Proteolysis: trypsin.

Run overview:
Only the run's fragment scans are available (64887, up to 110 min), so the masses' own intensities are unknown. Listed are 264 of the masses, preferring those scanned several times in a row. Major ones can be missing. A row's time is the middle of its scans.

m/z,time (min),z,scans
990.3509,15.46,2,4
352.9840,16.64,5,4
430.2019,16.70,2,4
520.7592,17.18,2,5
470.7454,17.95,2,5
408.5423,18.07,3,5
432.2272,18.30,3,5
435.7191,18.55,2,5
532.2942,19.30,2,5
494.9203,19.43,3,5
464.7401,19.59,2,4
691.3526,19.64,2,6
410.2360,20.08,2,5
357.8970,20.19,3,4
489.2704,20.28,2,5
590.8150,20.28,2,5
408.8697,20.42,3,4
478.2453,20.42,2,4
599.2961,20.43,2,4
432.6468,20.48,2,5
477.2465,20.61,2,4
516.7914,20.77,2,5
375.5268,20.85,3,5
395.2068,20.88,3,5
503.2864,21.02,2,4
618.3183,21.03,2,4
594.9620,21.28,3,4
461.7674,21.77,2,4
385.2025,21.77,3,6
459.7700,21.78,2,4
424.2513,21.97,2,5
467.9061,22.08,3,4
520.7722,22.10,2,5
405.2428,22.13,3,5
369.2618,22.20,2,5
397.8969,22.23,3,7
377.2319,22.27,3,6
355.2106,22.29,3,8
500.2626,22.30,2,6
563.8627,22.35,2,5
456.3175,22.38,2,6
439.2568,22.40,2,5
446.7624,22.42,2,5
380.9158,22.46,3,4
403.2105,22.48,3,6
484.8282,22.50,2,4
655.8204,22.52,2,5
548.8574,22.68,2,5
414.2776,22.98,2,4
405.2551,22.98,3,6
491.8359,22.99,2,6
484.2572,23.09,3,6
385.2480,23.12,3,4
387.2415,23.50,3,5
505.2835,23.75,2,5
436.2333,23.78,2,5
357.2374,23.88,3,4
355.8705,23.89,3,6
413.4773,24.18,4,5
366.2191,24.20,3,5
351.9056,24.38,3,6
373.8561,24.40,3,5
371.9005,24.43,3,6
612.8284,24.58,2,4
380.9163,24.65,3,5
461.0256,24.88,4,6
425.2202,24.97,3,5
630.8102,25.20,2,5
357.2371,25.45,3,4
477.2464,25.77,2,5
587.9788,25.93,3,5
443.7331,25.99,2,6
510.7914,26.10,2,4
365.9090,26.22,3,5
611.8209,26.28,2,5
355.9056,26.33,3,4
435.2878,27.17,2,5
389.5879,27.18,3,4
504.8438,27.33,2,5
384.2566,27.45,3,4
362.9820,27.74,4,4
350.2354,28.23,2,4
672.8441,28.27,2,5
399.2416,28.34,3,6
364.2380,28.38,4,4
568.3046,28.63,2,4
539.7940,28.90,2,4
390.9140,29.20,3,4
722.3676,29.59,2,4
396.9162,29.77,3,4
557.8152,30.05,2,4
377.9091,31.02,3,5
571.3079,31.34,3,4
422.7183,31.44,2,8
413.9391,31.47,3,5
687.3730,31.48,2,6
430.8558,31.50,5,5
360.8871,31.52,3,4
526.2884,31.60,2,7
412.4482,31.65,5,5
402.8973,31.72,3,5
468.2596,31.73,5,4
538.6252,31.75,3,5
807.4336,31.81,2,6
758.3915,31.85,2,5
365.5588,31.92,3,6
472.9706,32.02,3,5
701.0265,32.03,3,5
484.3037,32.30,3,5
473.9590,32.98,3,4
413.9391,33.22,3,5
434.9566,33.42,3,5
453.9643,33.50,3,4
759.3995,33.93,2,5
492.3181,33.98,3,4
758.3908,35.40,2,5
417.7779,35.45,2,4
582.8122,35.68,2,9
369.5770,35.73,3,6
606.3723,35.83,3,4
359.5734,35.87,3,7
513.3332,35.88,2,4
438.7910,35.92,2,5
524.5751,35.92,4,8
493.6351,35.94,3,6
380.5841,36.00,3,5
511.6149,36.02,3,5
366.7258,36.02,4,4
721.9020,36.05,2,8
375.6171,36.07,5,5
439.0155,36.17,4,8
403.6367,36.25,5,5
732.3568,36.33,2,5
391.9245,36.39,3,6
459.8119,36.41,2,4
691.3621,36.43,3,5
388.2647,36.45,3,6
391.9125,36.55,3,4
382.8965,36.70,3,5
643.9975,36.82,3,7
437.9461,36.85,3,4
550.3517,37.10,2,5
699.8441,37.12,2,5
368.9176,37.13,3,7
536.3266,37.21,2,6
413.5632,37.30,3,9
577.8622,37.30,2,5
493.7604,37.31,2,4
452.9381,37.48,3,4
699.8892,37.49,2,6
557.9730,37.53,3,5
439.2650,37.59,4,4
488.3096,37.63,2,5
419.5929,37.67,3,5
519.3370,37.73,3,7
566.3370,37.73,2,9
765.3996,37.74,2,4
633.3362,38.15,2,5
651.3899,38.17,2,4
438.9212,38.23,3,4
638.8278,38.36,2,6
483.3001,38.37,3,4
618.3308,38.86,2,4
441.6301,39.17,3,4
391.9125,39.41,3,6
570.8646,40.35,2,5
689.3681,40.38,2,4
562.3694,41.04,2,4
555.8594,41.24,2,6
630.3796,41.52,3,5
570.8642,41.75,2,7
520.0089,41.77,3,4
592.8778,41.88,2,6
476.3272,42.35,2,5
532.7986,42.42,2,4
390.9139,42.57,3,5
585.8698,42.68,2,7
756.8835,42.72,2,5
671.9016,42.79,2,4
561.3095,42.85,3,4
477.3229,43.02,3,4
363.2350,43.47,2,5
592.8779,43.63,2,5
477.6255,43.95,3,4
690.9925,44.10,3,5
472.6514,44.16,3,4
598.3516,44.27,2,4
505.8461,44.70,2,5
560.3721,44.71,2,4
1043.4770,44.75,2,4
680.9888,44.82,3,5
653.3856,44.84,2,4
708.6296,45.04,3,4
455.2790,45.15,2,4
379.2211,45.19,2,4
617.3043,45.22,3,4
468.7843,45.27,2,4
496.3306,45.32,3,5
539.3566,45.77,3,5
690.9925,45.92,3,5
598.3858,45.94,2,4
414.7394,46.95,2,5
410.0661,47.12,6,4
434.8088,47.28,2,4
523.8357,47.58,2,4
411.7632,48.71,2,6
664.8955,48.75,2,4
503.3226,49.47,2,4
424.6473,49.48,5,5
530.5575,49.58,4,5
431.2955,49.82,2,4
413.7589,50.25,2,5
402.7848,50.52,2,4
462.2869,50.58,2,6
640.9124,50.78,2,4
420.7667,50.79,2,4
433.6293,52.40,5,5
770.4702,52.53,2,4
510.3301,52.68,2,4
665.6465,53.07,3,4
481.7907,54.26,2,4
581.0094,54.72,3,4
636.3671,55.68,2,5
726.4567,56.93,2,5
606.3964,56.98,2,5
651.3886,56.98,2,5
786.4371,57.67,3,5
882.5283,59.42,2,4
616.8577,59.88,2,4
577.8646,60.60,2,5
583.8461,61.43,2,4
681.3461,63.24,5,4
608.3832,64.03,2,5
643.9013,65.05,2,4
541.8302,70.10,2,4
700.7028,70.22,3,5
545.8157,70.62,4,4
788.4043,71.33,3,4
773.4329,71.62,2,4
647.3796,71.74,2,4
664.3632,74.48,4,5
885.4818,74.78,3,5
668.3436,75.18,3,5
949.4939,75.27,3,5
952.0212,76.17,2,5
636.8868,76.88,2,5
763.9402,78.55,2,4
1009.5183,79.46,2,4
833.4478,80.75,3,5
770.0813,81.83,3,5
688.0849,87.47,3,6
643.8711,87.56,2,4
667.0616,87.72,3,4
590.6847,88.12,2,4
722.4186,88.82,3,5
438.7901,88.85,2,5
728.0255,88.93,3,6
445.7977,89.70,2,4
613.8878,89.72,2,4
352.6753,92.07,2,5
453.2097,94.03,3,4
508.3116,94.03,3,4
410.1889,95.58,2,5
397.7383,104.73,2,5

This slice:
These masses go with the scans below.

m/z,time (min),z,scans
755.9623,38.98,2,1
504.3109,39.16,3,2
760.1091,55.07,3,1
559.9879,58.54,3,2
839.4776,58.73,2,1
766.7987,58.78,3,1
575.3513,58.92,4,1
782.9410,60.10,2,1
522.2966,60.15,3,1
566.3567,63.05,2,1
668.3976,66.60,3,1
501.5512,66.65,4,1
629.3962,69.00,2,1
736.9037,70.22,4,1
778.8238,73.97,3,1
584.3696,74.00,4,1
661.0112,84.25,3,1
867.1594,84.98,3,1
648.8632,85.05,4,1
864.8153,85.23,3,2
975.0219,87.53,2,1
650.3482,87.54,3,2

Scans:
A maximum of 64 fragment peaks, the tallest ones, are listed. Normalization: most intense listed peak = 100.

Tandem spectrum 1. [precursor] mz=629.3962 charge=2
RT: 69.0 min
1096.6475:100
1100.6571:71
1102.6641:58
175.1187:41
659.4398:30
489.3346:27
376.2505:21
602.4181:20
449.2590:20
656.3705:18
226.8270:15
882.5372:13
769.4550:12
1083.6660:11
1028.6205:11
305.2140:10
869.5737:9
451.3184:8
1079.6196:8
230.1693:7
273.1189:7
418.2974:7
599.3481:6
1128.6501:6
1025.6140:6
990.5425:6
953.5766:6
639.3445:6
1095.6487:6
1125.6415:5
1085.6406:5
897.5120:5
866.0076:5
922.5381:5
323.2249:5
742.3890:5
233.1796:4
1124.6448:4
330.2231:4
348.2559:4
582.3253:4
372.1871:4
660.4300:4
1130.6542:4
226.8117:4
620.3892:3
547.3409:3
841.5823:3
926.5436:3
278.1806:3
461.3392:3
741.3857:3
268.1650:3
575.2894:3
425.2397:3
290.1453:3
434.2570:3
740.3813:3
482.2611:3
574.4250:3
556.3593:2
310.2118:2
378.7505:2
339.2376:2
Top hit: (tmtpro)-ALIGPIVDR, probability 0.99
Explained peaks: y1 +R (175.1187), y2 +D (290.1453), y5 +PIV (599.3481), y6 +G (656.3705), y7 +I (769.4550), y8 +L (882.5372), b1 +(tmtpro)-A (376.2505), b2 +L (489.3346), b3 +I (602.4181), b4 +G (659.4398), b6 +PI (869.5737), b8 +VD (1083.6660), y2-NH3 (273.1189), y3-NH3 (372.1871), y5-NH3 (582.3253), y6-NH3 (639.3445), a1 (348.2559), a2 (461.3392), a3 (574.4250), a6 (841.5823), parent-H2O++ (620.3892), internal IGP (268.1650), internal PIV (310.2118), internal PIVD (425.2397), tag ion (305.2140)

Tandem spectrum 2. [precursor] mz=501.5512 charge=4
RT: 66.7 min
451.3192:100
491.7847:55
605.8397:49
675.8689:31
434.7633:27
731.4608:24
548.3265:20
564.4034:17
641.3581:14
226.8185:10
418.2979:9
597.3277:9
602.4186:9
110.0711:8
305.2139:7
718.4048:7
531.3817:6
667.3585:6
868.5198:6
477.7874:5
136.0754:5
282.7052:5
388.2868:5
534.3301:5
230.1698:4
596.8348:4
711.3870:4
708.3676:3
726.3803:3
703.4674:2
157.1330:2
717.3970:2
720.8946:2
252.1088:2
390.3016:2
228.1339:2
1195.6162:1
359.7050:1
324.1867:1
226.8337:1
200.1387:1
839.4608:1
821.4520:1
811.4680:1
Top hit: (tmtpro)-LLAEHNLDASAIK(tmtpro), probability 0.99
Explained peaks: y1 +K(tmtpro) (451.3192), y2 +I (564.4034), y2++ (282.7052), b1 +(tmtpro)-L (418.2979), b2 +L (531.3817), b3 +A (602.4186), b4 +E (731.4608), b5 +H (868.5198), b5++ (434.7633), b6++ +N (491.7847), b7++ +L (548.3265), b8++ +D (605.8397), b9++ +A (641.3581), b8-H2O++ (596.8348), b8-NH3++ (597.3277), b10-H2O++ (675.8689), b11-H2O++ (711.3870), a1 (390.3016), a4 (703.4674), internal NL-CO (200.1387), internal NL (228.1339), internal HN (252.1088), immonium H (110.0711), tag ion (305.2139)

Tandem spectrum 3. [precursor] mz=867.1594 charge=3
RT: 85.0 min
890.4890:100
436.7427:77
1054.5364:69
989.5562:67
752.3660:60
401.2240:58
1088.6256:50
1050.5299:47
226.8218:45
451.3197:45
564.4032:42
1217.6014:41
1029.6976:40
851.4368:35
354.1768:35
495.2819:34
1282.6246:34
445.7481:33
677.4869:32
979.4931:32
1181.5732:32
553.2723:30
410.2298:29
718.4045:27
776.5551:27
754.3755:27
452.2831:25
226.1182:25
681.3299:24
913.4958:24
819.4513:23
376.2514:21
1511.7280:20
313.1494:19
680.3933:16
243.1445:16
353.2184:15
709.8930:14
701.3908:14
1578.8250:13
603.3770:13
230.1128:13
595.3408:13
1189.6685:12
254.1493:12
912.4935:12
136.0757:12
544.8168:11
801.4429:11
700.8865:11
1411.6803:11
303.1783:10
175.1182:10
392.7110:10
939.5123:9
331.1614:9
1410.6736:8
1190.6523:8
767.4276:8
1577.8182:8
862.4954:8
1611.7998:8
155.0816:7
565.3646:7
Top hit: (tmtpro)-FLDSTADYPQQPGVVLIK(tmtpro), probability 0.99
Explained peaks: y1 +K(tmtpro) (451.3197), y2 +I (564.4032), y3 +L (677.4869), y4 +V (776.5551), y7 +PGV (1029.6976), b1 +(tmtpro)-F (452.2831), b2 +L (565.3646), b3 +D (680.3933), b4 +S (767.4276), b6 +TA (939.5123), b7 +D (1054.5364), b8 +Y (1217.6014), internal PGV (254.1493), internal PGVV (353.2184), internal PQQ (354.1768), immonium Y (136.0757)
Apparently also in the isolation window: (tmtpro)-ALNDTAVVTQTMAQVAQSYQR/3 at m/z 867.12, with y1 (175.1182), y2 (303.1783), y4 (553.2723), b3 (603.3770), y5 (681.3299), b4 (718.4045), y6 (752.3660), b5 (819.4513), y7 (851.4368), b6 (890.4890), y8 (979.4931), b7 (989.5562), y9 (1050.5299), b8 (1088.6256), y10 (1181.5732), b9 (1189.6685), y11 (1282.6246), y12 (1410.6736), y13 (1511.7280)

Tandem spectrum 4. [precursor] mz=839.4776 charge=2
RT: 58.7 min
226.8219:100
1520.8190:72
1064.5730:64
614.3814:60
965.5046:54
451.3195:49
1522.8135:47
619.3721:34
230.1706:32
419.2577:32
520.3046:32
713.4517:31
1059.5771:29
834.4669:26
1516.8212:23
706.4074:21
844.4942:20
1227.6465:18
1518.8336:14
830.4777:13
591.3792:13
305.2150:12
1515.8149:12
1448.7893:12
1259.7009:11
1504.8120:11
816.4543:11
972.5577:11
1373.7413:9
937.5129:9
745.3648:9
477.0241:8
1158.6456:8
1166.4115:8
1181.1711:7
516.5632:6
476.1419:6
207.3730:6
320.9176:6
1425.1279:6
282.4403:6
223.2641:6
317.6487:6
Top hit: (tmtpro)-NTVSQMVYK(tmtpro), probability 0.99
Explained peaks: y1 +K(tmtpro) (451.3195), y2 +Y (614.3814), y3 +V (713.4517), y4 +M (844.4942), y5 +Q (972.5577), y6 +S (1059.5771), y7 +V (1158.6456), y8 +T (1259.7009), b1 +(tmtpro)-N (419.2577), b2 +T (520.3046), b3 +V (619.3721), b4 +S (706.4074), b5 +Q (834.4669), b6 +M (965.5046), b7 +V (1064.5730), b8 +Y (1227.6465), b5-H2O (816.4543), a3 (591.3792), a6 (937.5129), parent-H2O++ (830.4777), tag ion (305.2150)

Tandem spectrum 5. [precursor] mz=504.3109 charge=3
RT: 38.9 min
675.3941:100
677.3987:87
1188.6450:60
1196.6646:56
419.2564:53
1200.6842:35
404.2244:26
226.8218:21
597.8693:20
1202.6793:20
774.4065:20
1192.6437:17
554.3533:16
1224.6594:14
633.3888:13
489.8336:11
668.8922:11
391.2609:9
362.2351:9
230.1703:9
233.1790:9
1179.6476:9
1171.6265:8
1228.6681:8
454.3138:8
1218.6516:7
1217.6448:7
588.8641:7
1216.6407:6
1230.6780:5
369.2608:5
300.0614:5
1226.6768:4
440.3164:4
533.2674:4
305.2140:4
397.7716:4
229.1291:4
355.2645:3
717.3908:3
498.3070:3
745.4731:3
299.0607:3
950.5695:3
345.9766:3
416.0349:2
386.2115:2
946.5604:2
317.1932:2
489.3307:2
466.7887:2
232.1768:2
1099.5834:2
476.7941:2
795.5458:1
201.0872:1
Top hit: (tmtpro)-K(tmtpro)GLAESAAR, probability 0.99
Explained peaks: y3 +AAR (317.1932), y4 +S (404.2244), y5 +E (533.2674), y7 +LA (717.3908), y8 +G (774.4065), b1++ +(tmtpro)-K(tmtpro) (369.2608), b2++ +G (397.7716), b3++ +L (454.3138), b4++ +A (489.8336), b5++ +E (554.3533), b6++ +S (597.8693), b7++ +A (633.3888), y2-NH3 (229.1291), y4-H2O (386.2115), b6-H2O++ (588.8641), parent-H2O+++ (498.3070), tag ion (305.2140)

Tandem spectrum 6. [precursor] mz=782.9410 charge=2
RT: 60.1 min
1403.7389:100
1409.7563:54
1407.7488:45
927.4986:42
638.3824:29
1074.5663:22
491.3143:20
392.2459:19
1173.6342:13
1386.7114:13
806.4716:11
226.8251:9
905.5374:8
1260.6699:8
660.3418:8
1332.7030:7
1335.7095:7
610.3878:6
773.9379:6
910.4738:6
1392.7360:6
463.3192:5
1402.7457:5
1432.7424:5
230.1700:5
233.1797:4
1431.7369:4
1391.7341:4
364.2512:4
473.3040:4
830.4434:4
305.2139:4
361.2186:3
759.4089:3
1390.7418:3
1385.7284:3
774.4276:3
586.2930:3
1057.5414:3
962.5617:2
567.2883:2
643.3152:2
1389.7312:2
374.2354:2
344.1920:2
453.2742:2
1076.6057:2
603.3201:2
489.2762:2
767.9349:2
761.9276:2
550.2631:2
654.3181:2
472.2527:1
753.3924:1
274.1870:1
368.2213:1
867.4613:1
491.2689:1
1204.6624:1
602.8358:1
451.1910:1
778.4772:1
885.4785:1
Top hit: (tmtpro)-SVFPAVGNQSVR, probability 0.99
Explained peaks: y2 +VR (274.1870), y3 +S (361.2186), y4 +Q (489.2762), y5 +N (603.3201), y6 +G (660.3418), y7 +V (759.4089), y8 +A (830.4434), y9 +P (927.4986), y10 +F (1074.5663), y11 +V (1173.6342), b1 +(tmtpro)-S (392.2459), b2 +V (491.3143), b3 +F (638.3824), b5 +PA (806.4716), b6 +V (905.5374), b7 +G (962.5617), b8 +N (1076.6057), b9 +Q (1204.6624), y3-NH3 (344.1920), y4-NH3 (472.2527), y5-NH3 (586.2930), y6-NH3 (643.3152), y9-NH3 (910.4738), y10-NH3 (1057.5414), b2-H2O (473.3040), a1 (364.2512), a2 (463.3192), a3 (610.3878), a5 (778.4772), parent-H2O++ (773.9379), parent-NH3++ (774.4276), internal PAVGNQ (567.2883), tag ion (305.2139)

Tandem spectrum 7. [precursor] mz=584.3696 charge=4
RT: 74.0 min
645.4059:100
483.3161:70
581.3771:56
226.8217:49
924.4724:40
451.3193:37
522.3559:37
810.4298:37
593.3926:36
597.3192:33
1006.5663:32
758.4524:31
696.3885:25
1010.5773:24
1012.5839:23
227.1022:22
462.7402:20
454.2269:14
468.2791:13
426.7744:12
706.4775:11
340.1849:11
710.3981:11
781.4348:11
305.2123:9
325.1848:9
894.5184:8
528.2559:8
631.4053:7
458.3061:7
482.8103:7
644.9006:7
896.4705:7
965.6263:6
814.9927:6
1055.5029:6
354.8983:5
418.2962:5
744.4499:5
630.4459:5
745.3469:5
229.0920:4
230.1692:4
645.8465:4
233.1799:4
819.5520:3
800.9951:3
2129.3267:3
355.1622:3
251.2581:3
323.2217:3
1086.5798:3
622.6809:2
Top hit: (tmtpro)-DK(tmtpro)IPVQPELLAAK(tmtpro), probability 0.99
Explained peaks: y1 +K(tmtpro) (451.3193), y2 +A (522.3559), y3 +A (593.3926), y4 +L (706.4775), b2++ +(tmtpro)-DK(tmtpro) (426.7744), b3 +I (965.6263), b3++ (483.3161), b5++ +PV (581.3771), b6++ +Q (645.4059), b8++ +PE (758.4524), b9++ +L (814.9927), internal PE (227.1022), internal PVQ (325.1848), internal PEL (340.1849), internal QPE (355.1622), internal VQPE (454.2269), tag ion (305.2123)
Apparently also in the isolation window: (tmtpro)-YLEALVR/2 at m/z 584.36, with y4 (458.3061), b3 (710.3981), b4 (781.4348), b5 (894.5184)

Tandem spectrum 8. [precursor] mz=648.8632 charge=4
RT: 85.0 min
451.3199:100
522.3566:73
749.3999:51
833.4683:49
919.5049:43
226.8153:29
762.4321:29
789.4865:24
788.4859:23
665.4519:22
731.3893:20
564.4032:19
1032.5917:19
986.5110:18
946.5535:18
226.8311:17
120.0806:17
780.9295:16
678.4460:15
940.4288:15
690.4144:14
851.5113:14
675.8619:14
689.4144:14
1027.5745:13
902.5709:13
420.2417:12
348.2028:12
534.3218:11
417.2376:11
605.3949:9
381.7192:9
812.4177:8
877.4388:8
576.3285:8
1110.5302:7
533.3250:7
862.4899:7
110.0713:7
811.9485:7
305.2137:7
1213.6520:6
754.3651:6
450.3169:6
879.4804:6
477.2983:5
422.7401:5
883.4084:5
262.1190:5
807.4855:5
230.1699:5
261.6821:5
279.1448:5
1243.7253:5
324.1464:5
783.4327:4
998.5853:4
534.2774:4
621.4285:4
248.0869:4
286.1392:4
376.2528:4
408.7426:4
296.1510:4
Top hit: (tmtpro)-DIDTIGIPIHWGYEGVAK(tmtpro), probability 0.99
Explained peaks: y1 +K(tmtpro) (451.3199), y2 +A (522.3566), y2++ (261.6821), y3 +V (621.4285), y4 +G (678.4460), y5 +E (807.4855), y7 +GY (1027.5745), y8 +W (1213.6520), y9++ +H (675.8619), y11++ +PI (780.9295), b1 +(tmtpro)-D (420.2417), b2 +I (533.3250), b4 +DT (749.3999), b5 +I (862.4899), b6 +G (919.5049), b7 +I (1032.5917), b11++ (783.4327), b12++ +G (811.9485), b15++ +YEG (986.5110), y5-H2O (789.4865), b4-H2O (731.3893), internal EGV (286.1392), internal HW-CO (296.1510), internal HW (324.1464), internal PIH (348.2028), internal PIHWGY (754.3651), immonium H (110.0713), tag ion (305.2137)

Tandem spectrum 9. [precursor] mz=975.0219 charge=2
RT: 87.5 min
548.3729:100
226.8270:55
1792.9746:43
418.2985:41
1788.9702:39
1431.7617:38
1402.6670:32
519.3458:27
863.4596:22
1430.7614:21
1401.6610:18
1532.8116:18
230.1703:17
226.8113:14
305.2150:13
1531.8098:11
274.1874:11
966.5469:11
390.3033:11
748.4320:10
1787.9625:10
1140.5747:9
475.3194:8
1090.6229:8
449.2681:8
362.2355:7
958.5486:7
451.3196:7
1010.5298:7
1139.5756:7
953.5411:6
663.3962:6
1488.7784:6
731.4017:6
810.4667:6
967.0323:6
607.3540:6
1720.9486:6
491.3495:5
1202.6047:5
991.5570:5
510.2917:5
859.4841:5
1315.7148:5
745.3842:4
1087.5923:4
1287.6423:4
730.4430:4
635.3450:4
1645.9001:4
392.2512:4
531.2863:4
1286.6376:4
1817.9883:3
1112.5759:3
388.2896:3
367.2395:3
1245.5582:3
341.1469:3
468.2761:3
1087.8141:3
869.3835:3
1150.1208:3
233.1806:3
Top hit: (tmtpro)-GSWLDFEFDPK(tmtpro), probability 0.99
Explained peaks: y1 +K(tmtpro) (451.3196), y2 +P (548.3729), y3 +D (663.3962), y4 +F (810.4667), b1 +(tmtpro)-G (362.2355), b2 +S (449.2681), b3 +W (635.3450), b4 +L (748.4320), b5 +D (863.4596), b6 +F (1010.5298), b7 +E (1139.5756), b8 +F (1286.6376), b9 +D (1401.6610), a3 (607.3540), tag ion (305.2150), b7 13C (1140.5747), b8 13C (1287.6423)
Apparently also in the isolation window: (tmtpro)-LTPNEVFLSIQEVR/2 at m/z 975.05, with y2 (274.1874), b2 (519.3458), y4 (531.2863), b4 (730.4430), y6 (731.4017), b5 (859.4841), b6 (958.5486), y8 (991.5570), y9 (1090.6229), y12 (1430.7614), y13 (1531.8098)

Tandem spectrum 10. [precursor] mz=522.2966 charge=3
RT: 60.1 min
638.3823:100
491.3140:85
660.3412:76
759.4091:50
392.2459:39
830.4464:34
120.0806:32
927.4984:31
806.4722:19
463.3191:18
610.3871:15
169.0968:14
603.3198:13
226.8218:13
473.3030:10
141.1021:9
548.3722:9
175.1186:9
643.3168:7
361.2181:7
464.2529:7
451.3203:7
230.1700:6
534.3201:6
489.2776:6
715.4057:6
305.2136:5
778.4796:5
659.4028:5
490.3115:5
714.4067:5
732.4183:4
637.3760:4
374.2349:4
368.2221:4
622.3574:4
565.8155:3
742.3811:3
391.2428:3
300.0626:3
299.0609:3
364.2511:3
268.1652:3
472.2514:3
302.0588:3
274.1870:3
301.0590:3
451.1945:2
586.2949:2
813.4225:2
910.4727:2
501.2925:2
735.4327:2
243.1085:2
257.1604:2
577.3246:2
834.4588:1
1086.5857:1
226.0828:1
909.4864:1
Same neutral mass as scan 6, at another charge and at about the same time. The peaks in common include that scan's y2, y3, y4, y5, y6, y7, y8 and y9.
Top hit: (tmtpro)-SVFPAVGNQSVR, probability 0.99
Explained peaks: y1 +R (175.1186), y2 +V (274.1870), y3 +S (361.2181), y4 +Q (489.2776), y5 +N (603.3198), y6 +G (660.3412), y7 +V (759.4091), y8 +A (830.4464), y9 +P (927.4984), y9++ (464.2529), b1 +(tmtpro)-S (392.2459), b2 +V (491.3140), b3 +F (638.3823), b4 +P (735.4327), b5 +A (806.4722), y2-NH3 (257.1604), y4-NH3 (472.2514), y5-NH3 (586.2949), y6-NH3 (643.3168), y7-NH3 (742.3811), y8-NH3 (813.4225), y9-H2O (909.4864), y9-NH3 (910.4727), b2-H2O (473.3030), a1 (364.2511), a2 (463.3191), a3 (610.3871), a5 (778.4796), internal PA-CO (141.1021), internal PA (169.0968), internal NQ (243.1085), internal PAV (268.1652), immonium F (120.0806), tag ion (305.2136)

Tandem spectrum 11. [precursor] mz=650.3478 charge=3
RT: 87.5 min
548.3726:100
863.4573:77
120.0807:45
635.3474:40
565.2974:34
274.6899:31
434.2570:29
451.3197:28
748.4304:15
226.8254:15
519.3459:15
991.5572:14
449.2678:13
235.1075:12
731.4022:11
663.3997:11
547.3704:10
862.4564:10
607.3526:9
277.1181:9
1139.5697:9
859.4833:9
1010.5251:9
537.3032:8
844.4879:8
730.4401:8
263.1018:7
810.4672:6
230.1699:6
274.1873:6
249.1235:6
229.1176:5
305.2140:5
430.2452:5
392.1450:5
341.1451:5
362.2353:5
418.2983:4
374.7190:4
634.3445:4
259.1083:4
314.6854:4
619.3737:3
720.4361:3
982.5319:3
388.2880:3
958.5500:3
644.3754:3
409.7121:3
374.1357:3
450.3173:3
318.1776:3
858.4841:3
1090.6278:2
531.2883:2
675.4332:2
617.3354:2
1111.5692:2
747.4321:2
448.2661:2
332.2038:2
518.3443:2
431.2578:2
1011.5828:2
The same neutral mass as scan 9, at another charge and at about the same time. Recurring here: scan 9's b4, b5, b6, b7, y1, y2, y3 and y4.
Top hit: (tmtpro)-GSWLDFEFDPK(tmtpro), probability 0.99
Explained peaks: y1 +K(tmtpro) (451.3197), y2 +P (548.3726), y2++ (274.6899), y3 +D (663.3997), y3++ (332.2038), y4 +F (810.4672), b1 +(tmtpro)-G (362.2353), b2 +S (449.2678), b3 +W (635.3474), b4 +L (748.4304), b5 +D (863.4573), b6 +F (1010.5251), b7 +E (1139.5697), b2-H2O (431.2578), b3-H2O (617.3354), a3 (607.3526), a4 (720.4361), a6 (982.5319), a7 (1111.5692), internal LD (229.1176), internal DF-CO (235.1075), internal FE-CO (249.1235), internal FE-H2O (259.1083), internal DF (263.1018), internal FE (277.1181), internal DFE-H2O (374.1357), internal DFE (392.1450), immonium F (120.0807), tag ion (305.2140)
Apparently also in the isolation window: (tmtpro)-LTPNEVFLSIQEVR/3 at m/z 650.37, with y2 (274.1873), b2 (519.3459), y4 (531.2883), y5 (644.3754), b4 (730.4401), y6 (731.4022), y7 (844.4879), b5 (859.4833), b6 (958.5500), y8 (991.5572), y9 (1090.6278)

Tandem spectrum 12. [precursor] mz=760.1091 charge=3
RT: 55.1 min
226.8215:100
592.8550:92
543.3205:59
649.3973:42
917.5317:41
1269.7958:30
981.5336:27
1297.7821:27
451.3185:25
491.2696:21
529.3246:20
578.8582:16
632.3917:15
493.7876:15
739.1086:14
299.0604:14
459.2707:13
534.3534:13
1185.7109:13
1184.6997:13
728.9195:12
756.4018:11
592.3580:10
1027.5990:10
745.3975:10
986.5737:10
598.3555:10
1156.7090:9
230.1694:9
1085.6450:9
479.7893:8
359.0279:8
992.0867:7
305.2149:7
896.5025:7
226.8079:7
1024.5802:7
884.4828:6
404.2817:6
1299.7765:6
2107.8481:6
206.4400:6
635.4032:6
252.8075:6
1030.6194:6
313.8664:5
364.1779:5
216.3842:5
Top hit: (tmtpro)-GRVPANSVVIPGTQM(ox)K(tmtpro), probability 0.90
Explained peaks: y1 +K(tmtpro) (451.3185), y2 +M(ox) (598.3555), y5 +GTQ (884.4828), y6 +P (981.5336), y6++ (491.2696), b7 (986.5737), b7++ (493.7876), b8 +V (1085.6450), b8++ (543.3205), b9 +V (1184.6997), b9++ (592.8550), b10 +I (1297.7821), b10++ (649.3973), y2-CH4SO (534.3534), y6-CH4SO (917.5317), y6-CH4SO++ (459.2707), y7-CH4SO (1030.6194), a9 (1156.7090), a10 (1269.7958), tag ion (305.2149), b9 13C (1185.7109)

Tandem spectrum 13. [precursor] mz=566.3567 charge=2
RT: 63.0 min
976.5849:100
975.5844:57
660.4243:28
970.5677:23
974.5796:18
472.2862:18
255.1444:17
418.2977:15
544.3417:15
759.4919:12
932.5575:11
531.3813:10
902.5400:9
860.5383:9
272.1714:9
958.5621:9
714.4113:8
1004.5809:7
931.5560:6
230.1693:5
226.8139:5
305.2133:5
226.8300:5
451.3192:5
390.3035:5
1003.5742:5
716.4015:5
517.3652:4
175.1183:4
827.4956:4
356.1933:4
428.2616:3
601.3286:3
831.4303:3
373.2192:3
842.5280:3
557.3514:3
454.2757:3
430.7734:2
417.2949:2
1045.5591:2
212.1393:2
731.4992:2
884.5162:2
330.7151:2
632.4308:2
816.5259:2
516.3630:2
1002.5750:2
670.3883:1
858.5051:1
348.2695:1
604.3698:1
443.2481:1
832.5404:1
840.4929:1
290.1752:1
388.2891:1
Top hit: (tmtpro)-LLEVTPR, probability 0.99
Explained peaks: y1 +R (175.1183), y2 +P (272.1714), y3 +T (373.2192), y4 +V (472.2862), y5 +E (601.3286), y6 +L (714.4113), b1 +(tmtpro)-L (418.2977), b2 +L (531.3813), b3 +E (660.4243), b4 +V (759.4919), b5 +T (860.5383), y2-NH3 (255.1444), y3-NH3 (356.1933), y4-H2O (454.2757), b5-H2O (842.5280), a1 (390.3035), a3 (632.4308), a4 (731.4992), a5 (832.5404), parent-H2O++ (557.3514), internal LEVT (443.2481), tag ion (305.2133)

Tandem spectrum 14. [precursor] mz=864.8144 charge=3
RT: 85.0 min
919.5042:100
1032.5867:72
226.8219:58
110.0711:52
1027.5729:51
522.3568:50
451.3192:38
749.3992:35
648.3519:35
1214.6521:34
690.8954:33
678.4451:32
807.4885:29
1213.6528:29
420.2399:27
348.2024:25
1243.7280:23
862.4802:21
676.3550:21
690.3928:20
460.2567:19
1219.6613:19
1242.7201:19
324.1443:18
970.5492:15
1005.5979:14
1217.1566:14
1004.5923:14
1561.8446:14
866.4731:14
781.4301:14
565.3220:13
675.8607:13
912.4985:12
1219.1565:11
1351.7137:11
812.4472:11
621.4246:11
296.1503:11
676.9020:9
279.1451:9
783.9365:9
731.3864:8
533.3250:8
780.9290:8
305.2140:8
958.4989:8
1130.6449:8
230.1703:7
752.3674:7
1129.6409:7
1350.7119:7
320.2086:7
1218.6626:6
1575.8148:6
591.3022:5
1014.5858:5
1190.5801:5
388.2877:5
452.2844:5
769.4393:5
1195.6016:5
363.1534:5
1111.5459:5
The same neutral mass as scan 8, in a different charge state and at about the same time. Recurring here: that scan's y2, y3, y4, y5, y7, y8, y9++ and y11++.
Top hit: (tmtpro)-DIDTIGIPIHWGYEGVAK(tmtpro), probability 0.99
Explained peaks: y1 +K(tmtpro) (451.3192), y2 +A (522.3568), y3 +V (621.4246), y4 +G (678.4451), y5 +E (807.4885), y6 +Y (970.5492), y7 +G (1027.5729), y8 +W (1213.6528), y9 +H (1350.7119), y9++ (675.8607), y11++ +PI (780.9290), b1 +(tmtpro)-D (420.2399), b2 +I (533.3250), b3 +D (648.3519), b4 +T (749.3992), b5 +I (862.4802), b6 +G (919.5042), b7 +I (1032.5867), b8 +P (1129.6409), b9 +I (1242.7201), b10++ +H (690.3928), b4-H2O (731.3864), b7-H2O (1014.5858), a7 (1004.5923), internal HW-CO (296.1503), internal HW (324.1443), internal PIH (348.2024), internal PIHWG (591.3022), immonium H (110.0711), tag ion (305.2140), b10++ 13C (690.8954), y11++ 13C (781.4301), a7 13C (1005.5979), b8 13C (1130.6449), y8 13C (1214.6521), b9 13C (1243.7280), y9 13C (1351.7137)

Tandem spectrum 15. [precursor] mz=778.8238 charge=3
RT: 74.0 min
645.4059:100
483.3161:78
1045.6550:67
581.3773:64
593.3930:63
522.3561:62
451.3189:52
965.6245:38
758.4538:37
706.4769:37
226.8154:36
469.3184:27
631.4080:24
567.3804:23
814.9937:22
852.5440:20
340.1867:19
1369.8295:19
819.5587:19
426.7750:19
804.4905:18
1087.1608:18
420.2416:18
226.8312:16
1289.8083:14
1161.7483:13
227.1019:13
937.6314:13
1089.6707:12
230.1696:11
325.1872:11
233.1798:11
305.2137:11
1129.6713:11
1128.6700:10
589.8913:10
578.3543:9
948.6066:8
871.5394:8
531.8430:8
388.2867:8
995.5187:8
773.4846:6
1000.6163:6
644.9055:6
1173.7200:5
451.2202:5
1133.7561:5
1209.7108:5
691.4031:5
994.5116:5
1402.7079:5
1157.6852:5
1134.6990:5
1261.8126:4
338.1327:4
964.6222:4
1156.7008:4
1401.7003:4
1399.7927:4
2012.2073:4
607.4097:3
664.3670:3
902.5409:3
The same neutral mass as scan 7, at another charge and at about the same time. The peaks in common include that scan's b5++, b6++, b8++, b9++, y1, y2, y3 and y4.
Top hit: (tmtpro)-DK(tmtpro)IPVQPELLAAK(tmtpro), probability 0.99
Explained peaks: y1 +K(tmtpro) (451.3189), y2 +A (522.3561), y3 +A (593.3930), y4 +L (706.4769), y5 +L (819.5587), y6 +E (948.6066), y7 +P (1045.6550), y8 +Q (1173.7200), y10 +PV (1369.8295), b1 +(tmtpro)-D (420.2416), b2 +K(tmtpro) (852.5440), b2++ (426.7750), b3 +I (965.6245), b3++ (483.3161), b4++ +P (531.8430), b5 +V (1161.7483), b5++ (581.3773), b6 +Q (1289.8083), b6++ (645.4059), b8++ +PE (758.4538), b9++ +L (814.9937), b10++ +L (871.5394), y8-H2O++ (578.3543), a3 (937.6314), a5 (1133.7561), a6 (1261.8126), internal PE (227.1019), internal PVQ (325.1872), internal PEL (340.1867), internal PVQPEL (664.3670), tag ion (305.2137)

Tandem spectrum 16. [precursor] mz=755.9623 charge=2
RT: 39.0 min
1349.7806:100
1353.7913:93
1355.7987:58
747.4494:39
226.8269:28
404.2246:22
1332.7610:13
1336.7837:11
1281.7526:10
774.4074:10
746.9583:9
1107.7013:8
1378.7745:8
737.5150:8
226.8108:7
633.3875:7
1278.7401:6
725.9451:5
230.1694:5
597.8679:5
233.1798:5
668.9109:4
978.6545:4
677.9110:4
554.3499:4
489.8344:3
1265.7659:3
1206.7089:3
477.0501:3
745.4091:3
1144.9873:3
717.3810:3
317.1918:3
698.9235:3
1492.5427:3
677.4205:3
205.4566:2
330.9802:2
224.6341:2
Same neutral mass as scan 5, in a different charge state and at about the same time. The peaks in common include that scan's b4++, b5++, b6++, b7++, y3, y4, y7 and y8.
Top hit: (tmtpro)-K(tmtpro)GLAESAAR, probability 0.99
Explained peaks: y3 +AAR (317.1918), y4 +S (404.2246), y7 +LAE (717.3810), y8 +G (774.4074), b1 +(tmtpro)-K(tmtpro) (737.5150), b4 +GLA (978.6545), b4++ (489.8344), b5 +E (1107.7013), b5++ (554.3499), b6++ +S (597.8679), b7 +A (1265.7659), b7++ (633.3875), b8++ +A (668.9109), parent-H2O++ (746.9583), parent-NH3++ (747.4494)

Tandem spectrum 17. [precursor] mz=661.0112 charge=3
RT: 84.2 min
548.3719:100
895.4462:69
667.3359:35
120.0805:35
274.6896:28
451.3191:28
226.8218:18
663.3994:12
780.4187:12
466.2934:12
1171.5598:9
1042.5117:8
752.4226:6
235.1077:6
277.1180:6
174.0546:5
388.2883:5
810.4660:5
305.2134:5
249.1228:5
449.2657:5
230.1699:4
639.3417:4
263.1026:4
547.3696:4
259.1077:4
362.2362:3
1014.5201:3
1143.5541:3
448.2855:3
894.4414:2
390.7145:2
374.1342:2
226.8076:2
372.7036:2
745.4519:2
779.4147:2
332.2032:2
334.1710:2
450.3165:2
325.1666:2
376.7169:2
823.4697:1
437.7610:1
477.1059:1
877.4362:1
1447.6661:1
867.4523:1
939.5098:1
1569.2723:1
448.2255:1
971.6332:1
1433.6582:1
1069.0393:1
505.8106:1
Compared with scan 9, this peptide measures about 31.98 Da heavier. Recurring here: that scan's b1, b2, y1, y2, y3 and y4. Moved by the same mass: scan 9's b3 to 667.3359, b4 to 780.4187, b5 to 895.4462, b6 to 1042.5117, b7 to 1171.5598.
Top hit: (tmtpro)-GSW(diox)LDFEFDPK(tmtpro), probability 0.90
Explained peaks: y1 +K(tmtpro) (451.3191), y2 +P (548.3719), y2++ (274.6896), y3 +D (663.3994), y3++ (332.2032), y4 +F (810.4660), y5 +E (939.5098), b1 +(tmtpro)-G (362.2362), b2 +S (449.2657), b3 +W(diox) (667.3359), b4 +L (780.4187), b5 +D (895.4462), b6 +F (1042.5117), b7 +E (1171.5598), b9 +FD (1433.6582), b5-H2O (877.4362), a3 (639.3417), a4 (752.4226), a5 (867.4523), a6 (1014.5201), internal DF-CO (235.1077), internal FE-CO (249.1228), internal FE-H2O (259.1077), internal DF (263.1026), internal FE (277.1180), immonium F (120.0805), tag ion (305.2134)

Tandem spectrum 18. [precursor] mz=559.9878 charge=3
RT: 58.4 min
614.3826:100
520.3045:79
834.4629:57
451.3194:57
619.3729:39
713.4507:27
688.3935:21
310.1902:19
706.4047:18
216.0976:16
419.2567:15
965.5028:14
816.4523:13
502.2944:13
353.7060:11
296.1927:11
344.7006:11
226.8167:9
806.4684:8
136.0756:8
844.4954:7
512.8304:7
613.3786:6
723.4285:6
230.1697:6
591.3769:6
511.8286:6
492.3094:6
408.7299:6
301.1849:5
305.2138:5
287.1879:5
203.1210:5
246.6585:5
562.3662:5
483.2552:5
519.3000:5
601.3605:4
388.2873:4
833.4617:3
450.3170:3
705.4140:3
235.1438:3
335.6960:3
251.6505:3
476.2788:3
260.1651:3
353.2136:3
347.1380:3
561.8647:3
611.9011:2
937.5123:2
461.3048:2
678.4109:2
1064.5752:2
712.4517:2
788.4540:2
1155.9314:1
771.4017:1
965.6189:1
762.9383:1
The same neutral mass as scan 4, in a different charge state and at about the same time. Shared peaks include scan 4's b4, b5, b6, b7, y1, y2, y3 and y4.
Top hit: (tmtpro)-NTVSQMVYK(tmtpro), probability 0.99
Explained peaks: y1 +K(tmtpro) (451.3194), y2 +Y (614.3826), y3 +V (713.4507), y4 +M (844.4954), b1 +(tmtpro)-N (419.2567), b2 +T (520.3045), b3 +V (619.3729), b4 +S (706.4047), b5 +Q (834.4629), b6 +M (965.5028), b7 +V (1064.5752), b2-H2O (502.2944), b3-H2O (601.3605), b4-H2O (688.3935), b5-H2O (816.4523), a2 (492.3094), a3 (591.3769), a4 (678.4109), a5 (806.4684), a6 (937.5123), internal SQ (216.0976), internal SQM (347.1380), immonium Y (136.0756), tag ion (305.2138)

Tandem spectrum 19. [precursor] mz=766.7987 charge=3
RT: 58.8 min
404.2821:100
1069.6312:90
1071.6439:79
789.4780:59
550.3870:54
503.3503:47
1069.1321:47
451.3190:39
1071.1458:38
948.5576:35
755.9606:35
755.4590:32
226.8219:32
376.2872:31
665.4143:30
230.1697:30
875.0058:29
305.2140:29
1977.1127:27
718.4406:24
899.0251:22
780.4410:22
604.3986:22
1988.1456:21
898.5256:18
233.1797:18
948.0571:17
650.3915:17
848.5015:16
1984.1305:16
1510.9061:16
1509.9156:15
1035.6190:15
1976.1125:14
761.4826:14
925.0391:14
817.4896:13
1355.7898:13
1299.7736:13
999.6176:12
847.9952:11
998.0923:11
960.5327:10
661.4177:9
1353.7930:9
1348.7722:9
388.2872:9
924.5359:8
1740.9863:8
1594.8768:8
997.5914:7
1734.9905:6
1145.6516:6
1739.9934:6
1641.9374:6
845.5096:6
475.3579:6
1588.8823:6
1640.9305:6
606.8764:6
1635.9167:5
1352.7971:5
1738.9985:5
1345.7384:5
Top hit: (tmtpro)-VVTGGAPISK(tmtpro)DDVK(tmtpro), probability 0.99
Explained peaks: y1 +K(tmtpro) (451.3190), y2 +V (550.3870), y3 +D (665.4143), y4 +D (780.4410), y5++ +K(tmtpro) (606.8764), y6 +S (1299.7736), y6++ (650.3915), y8 +PI (1509.9156), y8++ (755.4590), y11++ +GGA (847.9952), y12++ +T (898.5256), y13++ +V (948.0571), b1 +(tmtpro)-V (404.2821), b2 +V (503.3503), b3 +T (604.3986), b4 +G (661.4177), b5 +G (718.4406), b6 +A (789.4780), b8 +PI (999.6176), b11++ +SK(tmtpro)D (817.4896), b12++ +D (875.0058), b13++ +V (924.5359), a1 (376.2872), a2 (475.3579), a6 (761.4826), internal PISK(tmtpro)D (845.5096), internal PISK(tmtpro)DD (960.5327), tag ion (305.2140), y8++ 13C (755.9606), y11++ 13C (848.5015), y12++ 13C (899.0251), b13++ 13C (925.0391), y13++ 13C (948.5576), y8 13C (1510.9061)

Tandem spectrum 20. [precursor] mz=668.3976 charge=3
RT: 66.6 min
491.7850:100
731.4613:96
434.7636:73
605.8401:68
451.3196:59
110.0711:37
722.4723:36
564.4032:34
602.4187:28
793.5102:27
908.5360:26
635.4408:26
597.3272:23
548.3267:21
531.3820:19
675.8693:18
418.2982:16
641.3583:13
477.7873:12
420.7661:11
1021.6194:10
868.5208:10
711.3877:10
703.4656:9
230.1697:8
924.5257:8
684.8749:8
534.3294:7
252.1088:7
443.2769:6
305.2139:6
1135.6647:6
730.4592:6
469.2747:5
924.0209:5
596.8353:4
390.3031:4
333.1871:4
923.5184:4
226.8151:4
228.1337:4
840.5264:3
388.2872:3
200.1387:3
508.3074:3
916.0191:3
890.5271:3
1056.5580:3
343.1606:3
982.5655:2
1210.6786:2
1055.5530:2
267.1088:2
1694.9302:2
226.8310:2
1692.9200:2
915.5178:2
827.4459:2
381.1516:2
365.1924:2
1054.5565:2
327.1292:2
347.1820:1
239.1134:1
The same neutral mass as scan 2, in a different charge state and at about the same time. The peaks in common include scan 2's b5, b5++, b6++, b7++, b8++, b9++, y1 and y2.
Top hit: (tmtpro)-LLAEHNLDASAIK(tmtpro), probability 0.99
Explained peaks: y1 +K(tmtpro) (451.3196), y2 +I (564.4032), y3 +A (635.4408), y4 +S (722.4723), y5 +A (793.5102), y6 +D (908.5360), y7 +L (1021.6194), y8 +N (1135.6647), b1 +(tmtpro)-L (418.2982), b2 +L (531.3820), b3 +A (602.4187), b4 +E (731.4613), b5 +H (868.5208), b5++ (434.7636), b6 +N (982.5655), b6++ (491.7850), b7++ +L (548.3267), b8 +D (1210.6786), b8++ (605.8401), b9++ +A (641.3583), b10++ +S (684.8749), y6-H2O (890.5271), b8-H2O++ (596.8353), b8-NH3++ (597.3272), b10-H2O++ (675.8693), b11-H2O++ (711.3877), a1 (390.3031), a4 (703.4656), a5 (840.5264), internal NL-CO (200.1387), internal NL (228.1337), internal EH-CO (239.1134), internal HN (252.1088), internal EH (267.1088), internal NLD (343.1606), internal HNL (365.1924), internal EHN (381.1516), immonium H (110.0711), tag ion (305.2139)

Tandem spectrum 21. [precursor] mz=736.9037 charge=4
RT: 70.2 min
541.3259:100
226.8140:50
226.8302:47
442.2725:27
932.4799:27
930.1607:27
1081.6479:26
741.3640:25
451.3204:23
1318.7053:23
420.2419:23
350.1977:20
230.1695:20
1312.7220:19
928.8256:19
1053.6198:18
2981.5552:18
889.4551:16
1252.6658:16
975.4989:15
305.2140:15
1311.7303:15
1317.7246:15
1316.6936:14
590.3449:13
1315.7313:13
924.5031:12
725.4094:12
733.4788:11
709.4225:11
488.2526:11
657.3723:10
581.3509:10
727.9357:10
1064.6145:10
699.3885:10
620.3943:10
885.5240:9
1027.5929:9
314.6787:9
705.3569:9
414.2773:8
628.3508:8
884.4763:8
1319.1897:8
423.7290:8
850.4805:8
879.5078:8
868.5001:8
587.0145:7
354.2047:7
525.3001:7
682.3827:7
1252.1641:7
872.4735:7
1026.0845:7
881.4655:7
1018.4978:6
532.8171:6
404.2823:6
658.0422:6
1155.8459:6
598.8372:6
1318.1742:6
Top hit: (tmtpro)-HWAFEPDK(tmtpro)EDPVSSLGIRPR, probability 0.90
Explained peaks: y8 (885.5240), y10 +PV (1081.6479), y10++ (541.3259), y11++ +D (598.8372), y13++ +K(tmtpro)E (879.5078), y15+++ +PD (657.3723), y19++ (1252.1641), b1 +(tmtpro)-H (442.2725), b2 +W (628.3508), b2++ (314.6787), b3 +A (699.3885), b3++ (350.1977), b4++ +F (423.7290), b5 +E (975.4989), b5++ (488.2526), b10++ (932.4799), y5-NH3 (581.3509), y8-NH3 (868.5001), y10-NH3 (1064.6145), y10-NH3++ (532.8171), a1 (414.2773), internal PDK(tmtpro)ED (889.4551), tag ion (305.2140), y19++ 13C (1252.6658)

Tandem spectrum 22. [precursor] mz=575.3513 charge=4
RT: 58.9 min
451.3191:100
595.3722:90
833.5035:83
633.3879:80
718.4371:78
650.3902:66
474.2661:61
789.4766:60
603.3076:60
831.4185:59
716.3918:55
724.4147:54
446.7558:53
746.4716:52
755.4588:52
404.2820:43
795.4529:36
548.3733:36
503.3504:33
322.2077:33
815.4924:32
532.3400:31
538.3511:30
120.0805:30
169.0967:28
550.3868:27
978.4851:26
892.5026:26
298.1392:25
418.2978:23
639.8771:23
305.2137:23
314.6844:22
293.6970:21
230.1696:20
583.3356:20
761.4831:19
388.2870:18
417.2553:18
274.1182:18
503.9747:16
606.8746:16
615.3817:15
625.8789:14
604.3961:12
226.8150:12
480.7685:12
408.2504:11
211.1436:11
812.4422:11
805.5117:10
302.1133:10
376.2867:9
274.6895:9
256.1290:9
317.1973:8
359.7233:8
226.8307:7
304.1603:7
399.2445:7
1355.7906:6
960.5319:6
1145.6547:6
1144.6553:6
Same neutral mass as scan 19, in a different charge state and at about the same time. Shared peaks include scan 19's b3, b5, b6, y1, y2, y5++, y6++ and y8++.
Top hit: (tmtpro)-VVTGGAPISK(tmtpro)DDVK(tmtpro), probability 0.99
Explained peaks: y1 +K(tmtpro) (451.3191), y2 +V (550.3868), y5++ +K(tmtpro)DD (606.8746), y6++ +S (650.3902), y8++ +PI (755.4588), y8+++ (503.9747), b1 +(tmtpro)-V (404.2820), b2 +V (503.3504), b3 +T (604.3961), b5 +GG (718.4371), b6 +A (789.4766), a1 (376.2867), a6 (761.4831), internal PISK(tmtpro)DD (960.5319), tag ion (305.2137)

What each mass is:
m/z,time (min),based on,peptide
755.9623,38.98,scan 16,(tmtpro)-K(tmtpro)GLAESAAR
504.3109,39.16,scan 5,(tmtpro)-K(tmtpro)GLAESAAR
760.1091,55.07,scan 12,(tmtpro)-GRVPANSVVIPGTQM(ox)K(tmtpro)
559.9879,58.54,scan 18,(tmtpro)-NTVSQMVYK(tmtpro)
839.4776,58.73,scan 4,(tmtpro)-NTVSQMVYK(tmtpro)
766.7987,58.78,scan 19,(tmtpro)-VVTGGAPISK(tmtpro)DDVK(tmtpro)
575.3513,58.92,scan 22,(tmtpro)-VVTGGAPISK(tmtpro)DDVK(tmtpro)
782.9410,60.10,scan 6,(tmtpro)-SVFPAVGNQSVR
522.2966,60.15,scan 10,(tmtpro)-SVFPAVGNQSVR
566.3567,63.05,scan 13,(tmtpro)-LLEVTPR
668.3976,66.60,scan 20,(tmtpro)-LLAEHNLDASAIK(tmtpro)
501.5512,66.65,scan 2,(tmtpro)-LLAEHNLDASAIK(tmtpro)
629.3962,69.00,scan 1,(tmtpro)-ALIGPIVDR
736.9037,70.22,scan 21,(tmtpro)-HWAFEPDK(tmtpro)EDPVSSLGIRPR
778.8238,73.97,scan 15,(tmtpro)-DK(tmtpro)IPVQPELLAAK(tmtpro)
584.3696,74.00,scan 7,(tmtpro)-DK(tmtpro)IPVQPELLAAK(tmtpro)
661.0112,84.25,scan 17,(tmtpro)-GSW(diox)LDFEFDPK(tmtpro)
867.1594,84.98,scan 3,(tmtpro)-FLDSTADYPQQPGVVLIK(tmtpro)
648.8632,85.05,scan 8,(tmtpro)-DIDTIGIPIHWGYEGVAK(tmtpro)
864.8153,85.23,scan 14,(tmtpro)-DIDTIGIPIHWGYEGVAK(tmtpro)
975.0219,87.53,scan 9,(tmtpro)-GSWLDFEFDPK(tmtpro)
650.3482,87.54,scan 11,(tmtpro)-GSWLDFEFDPK(tmtpro)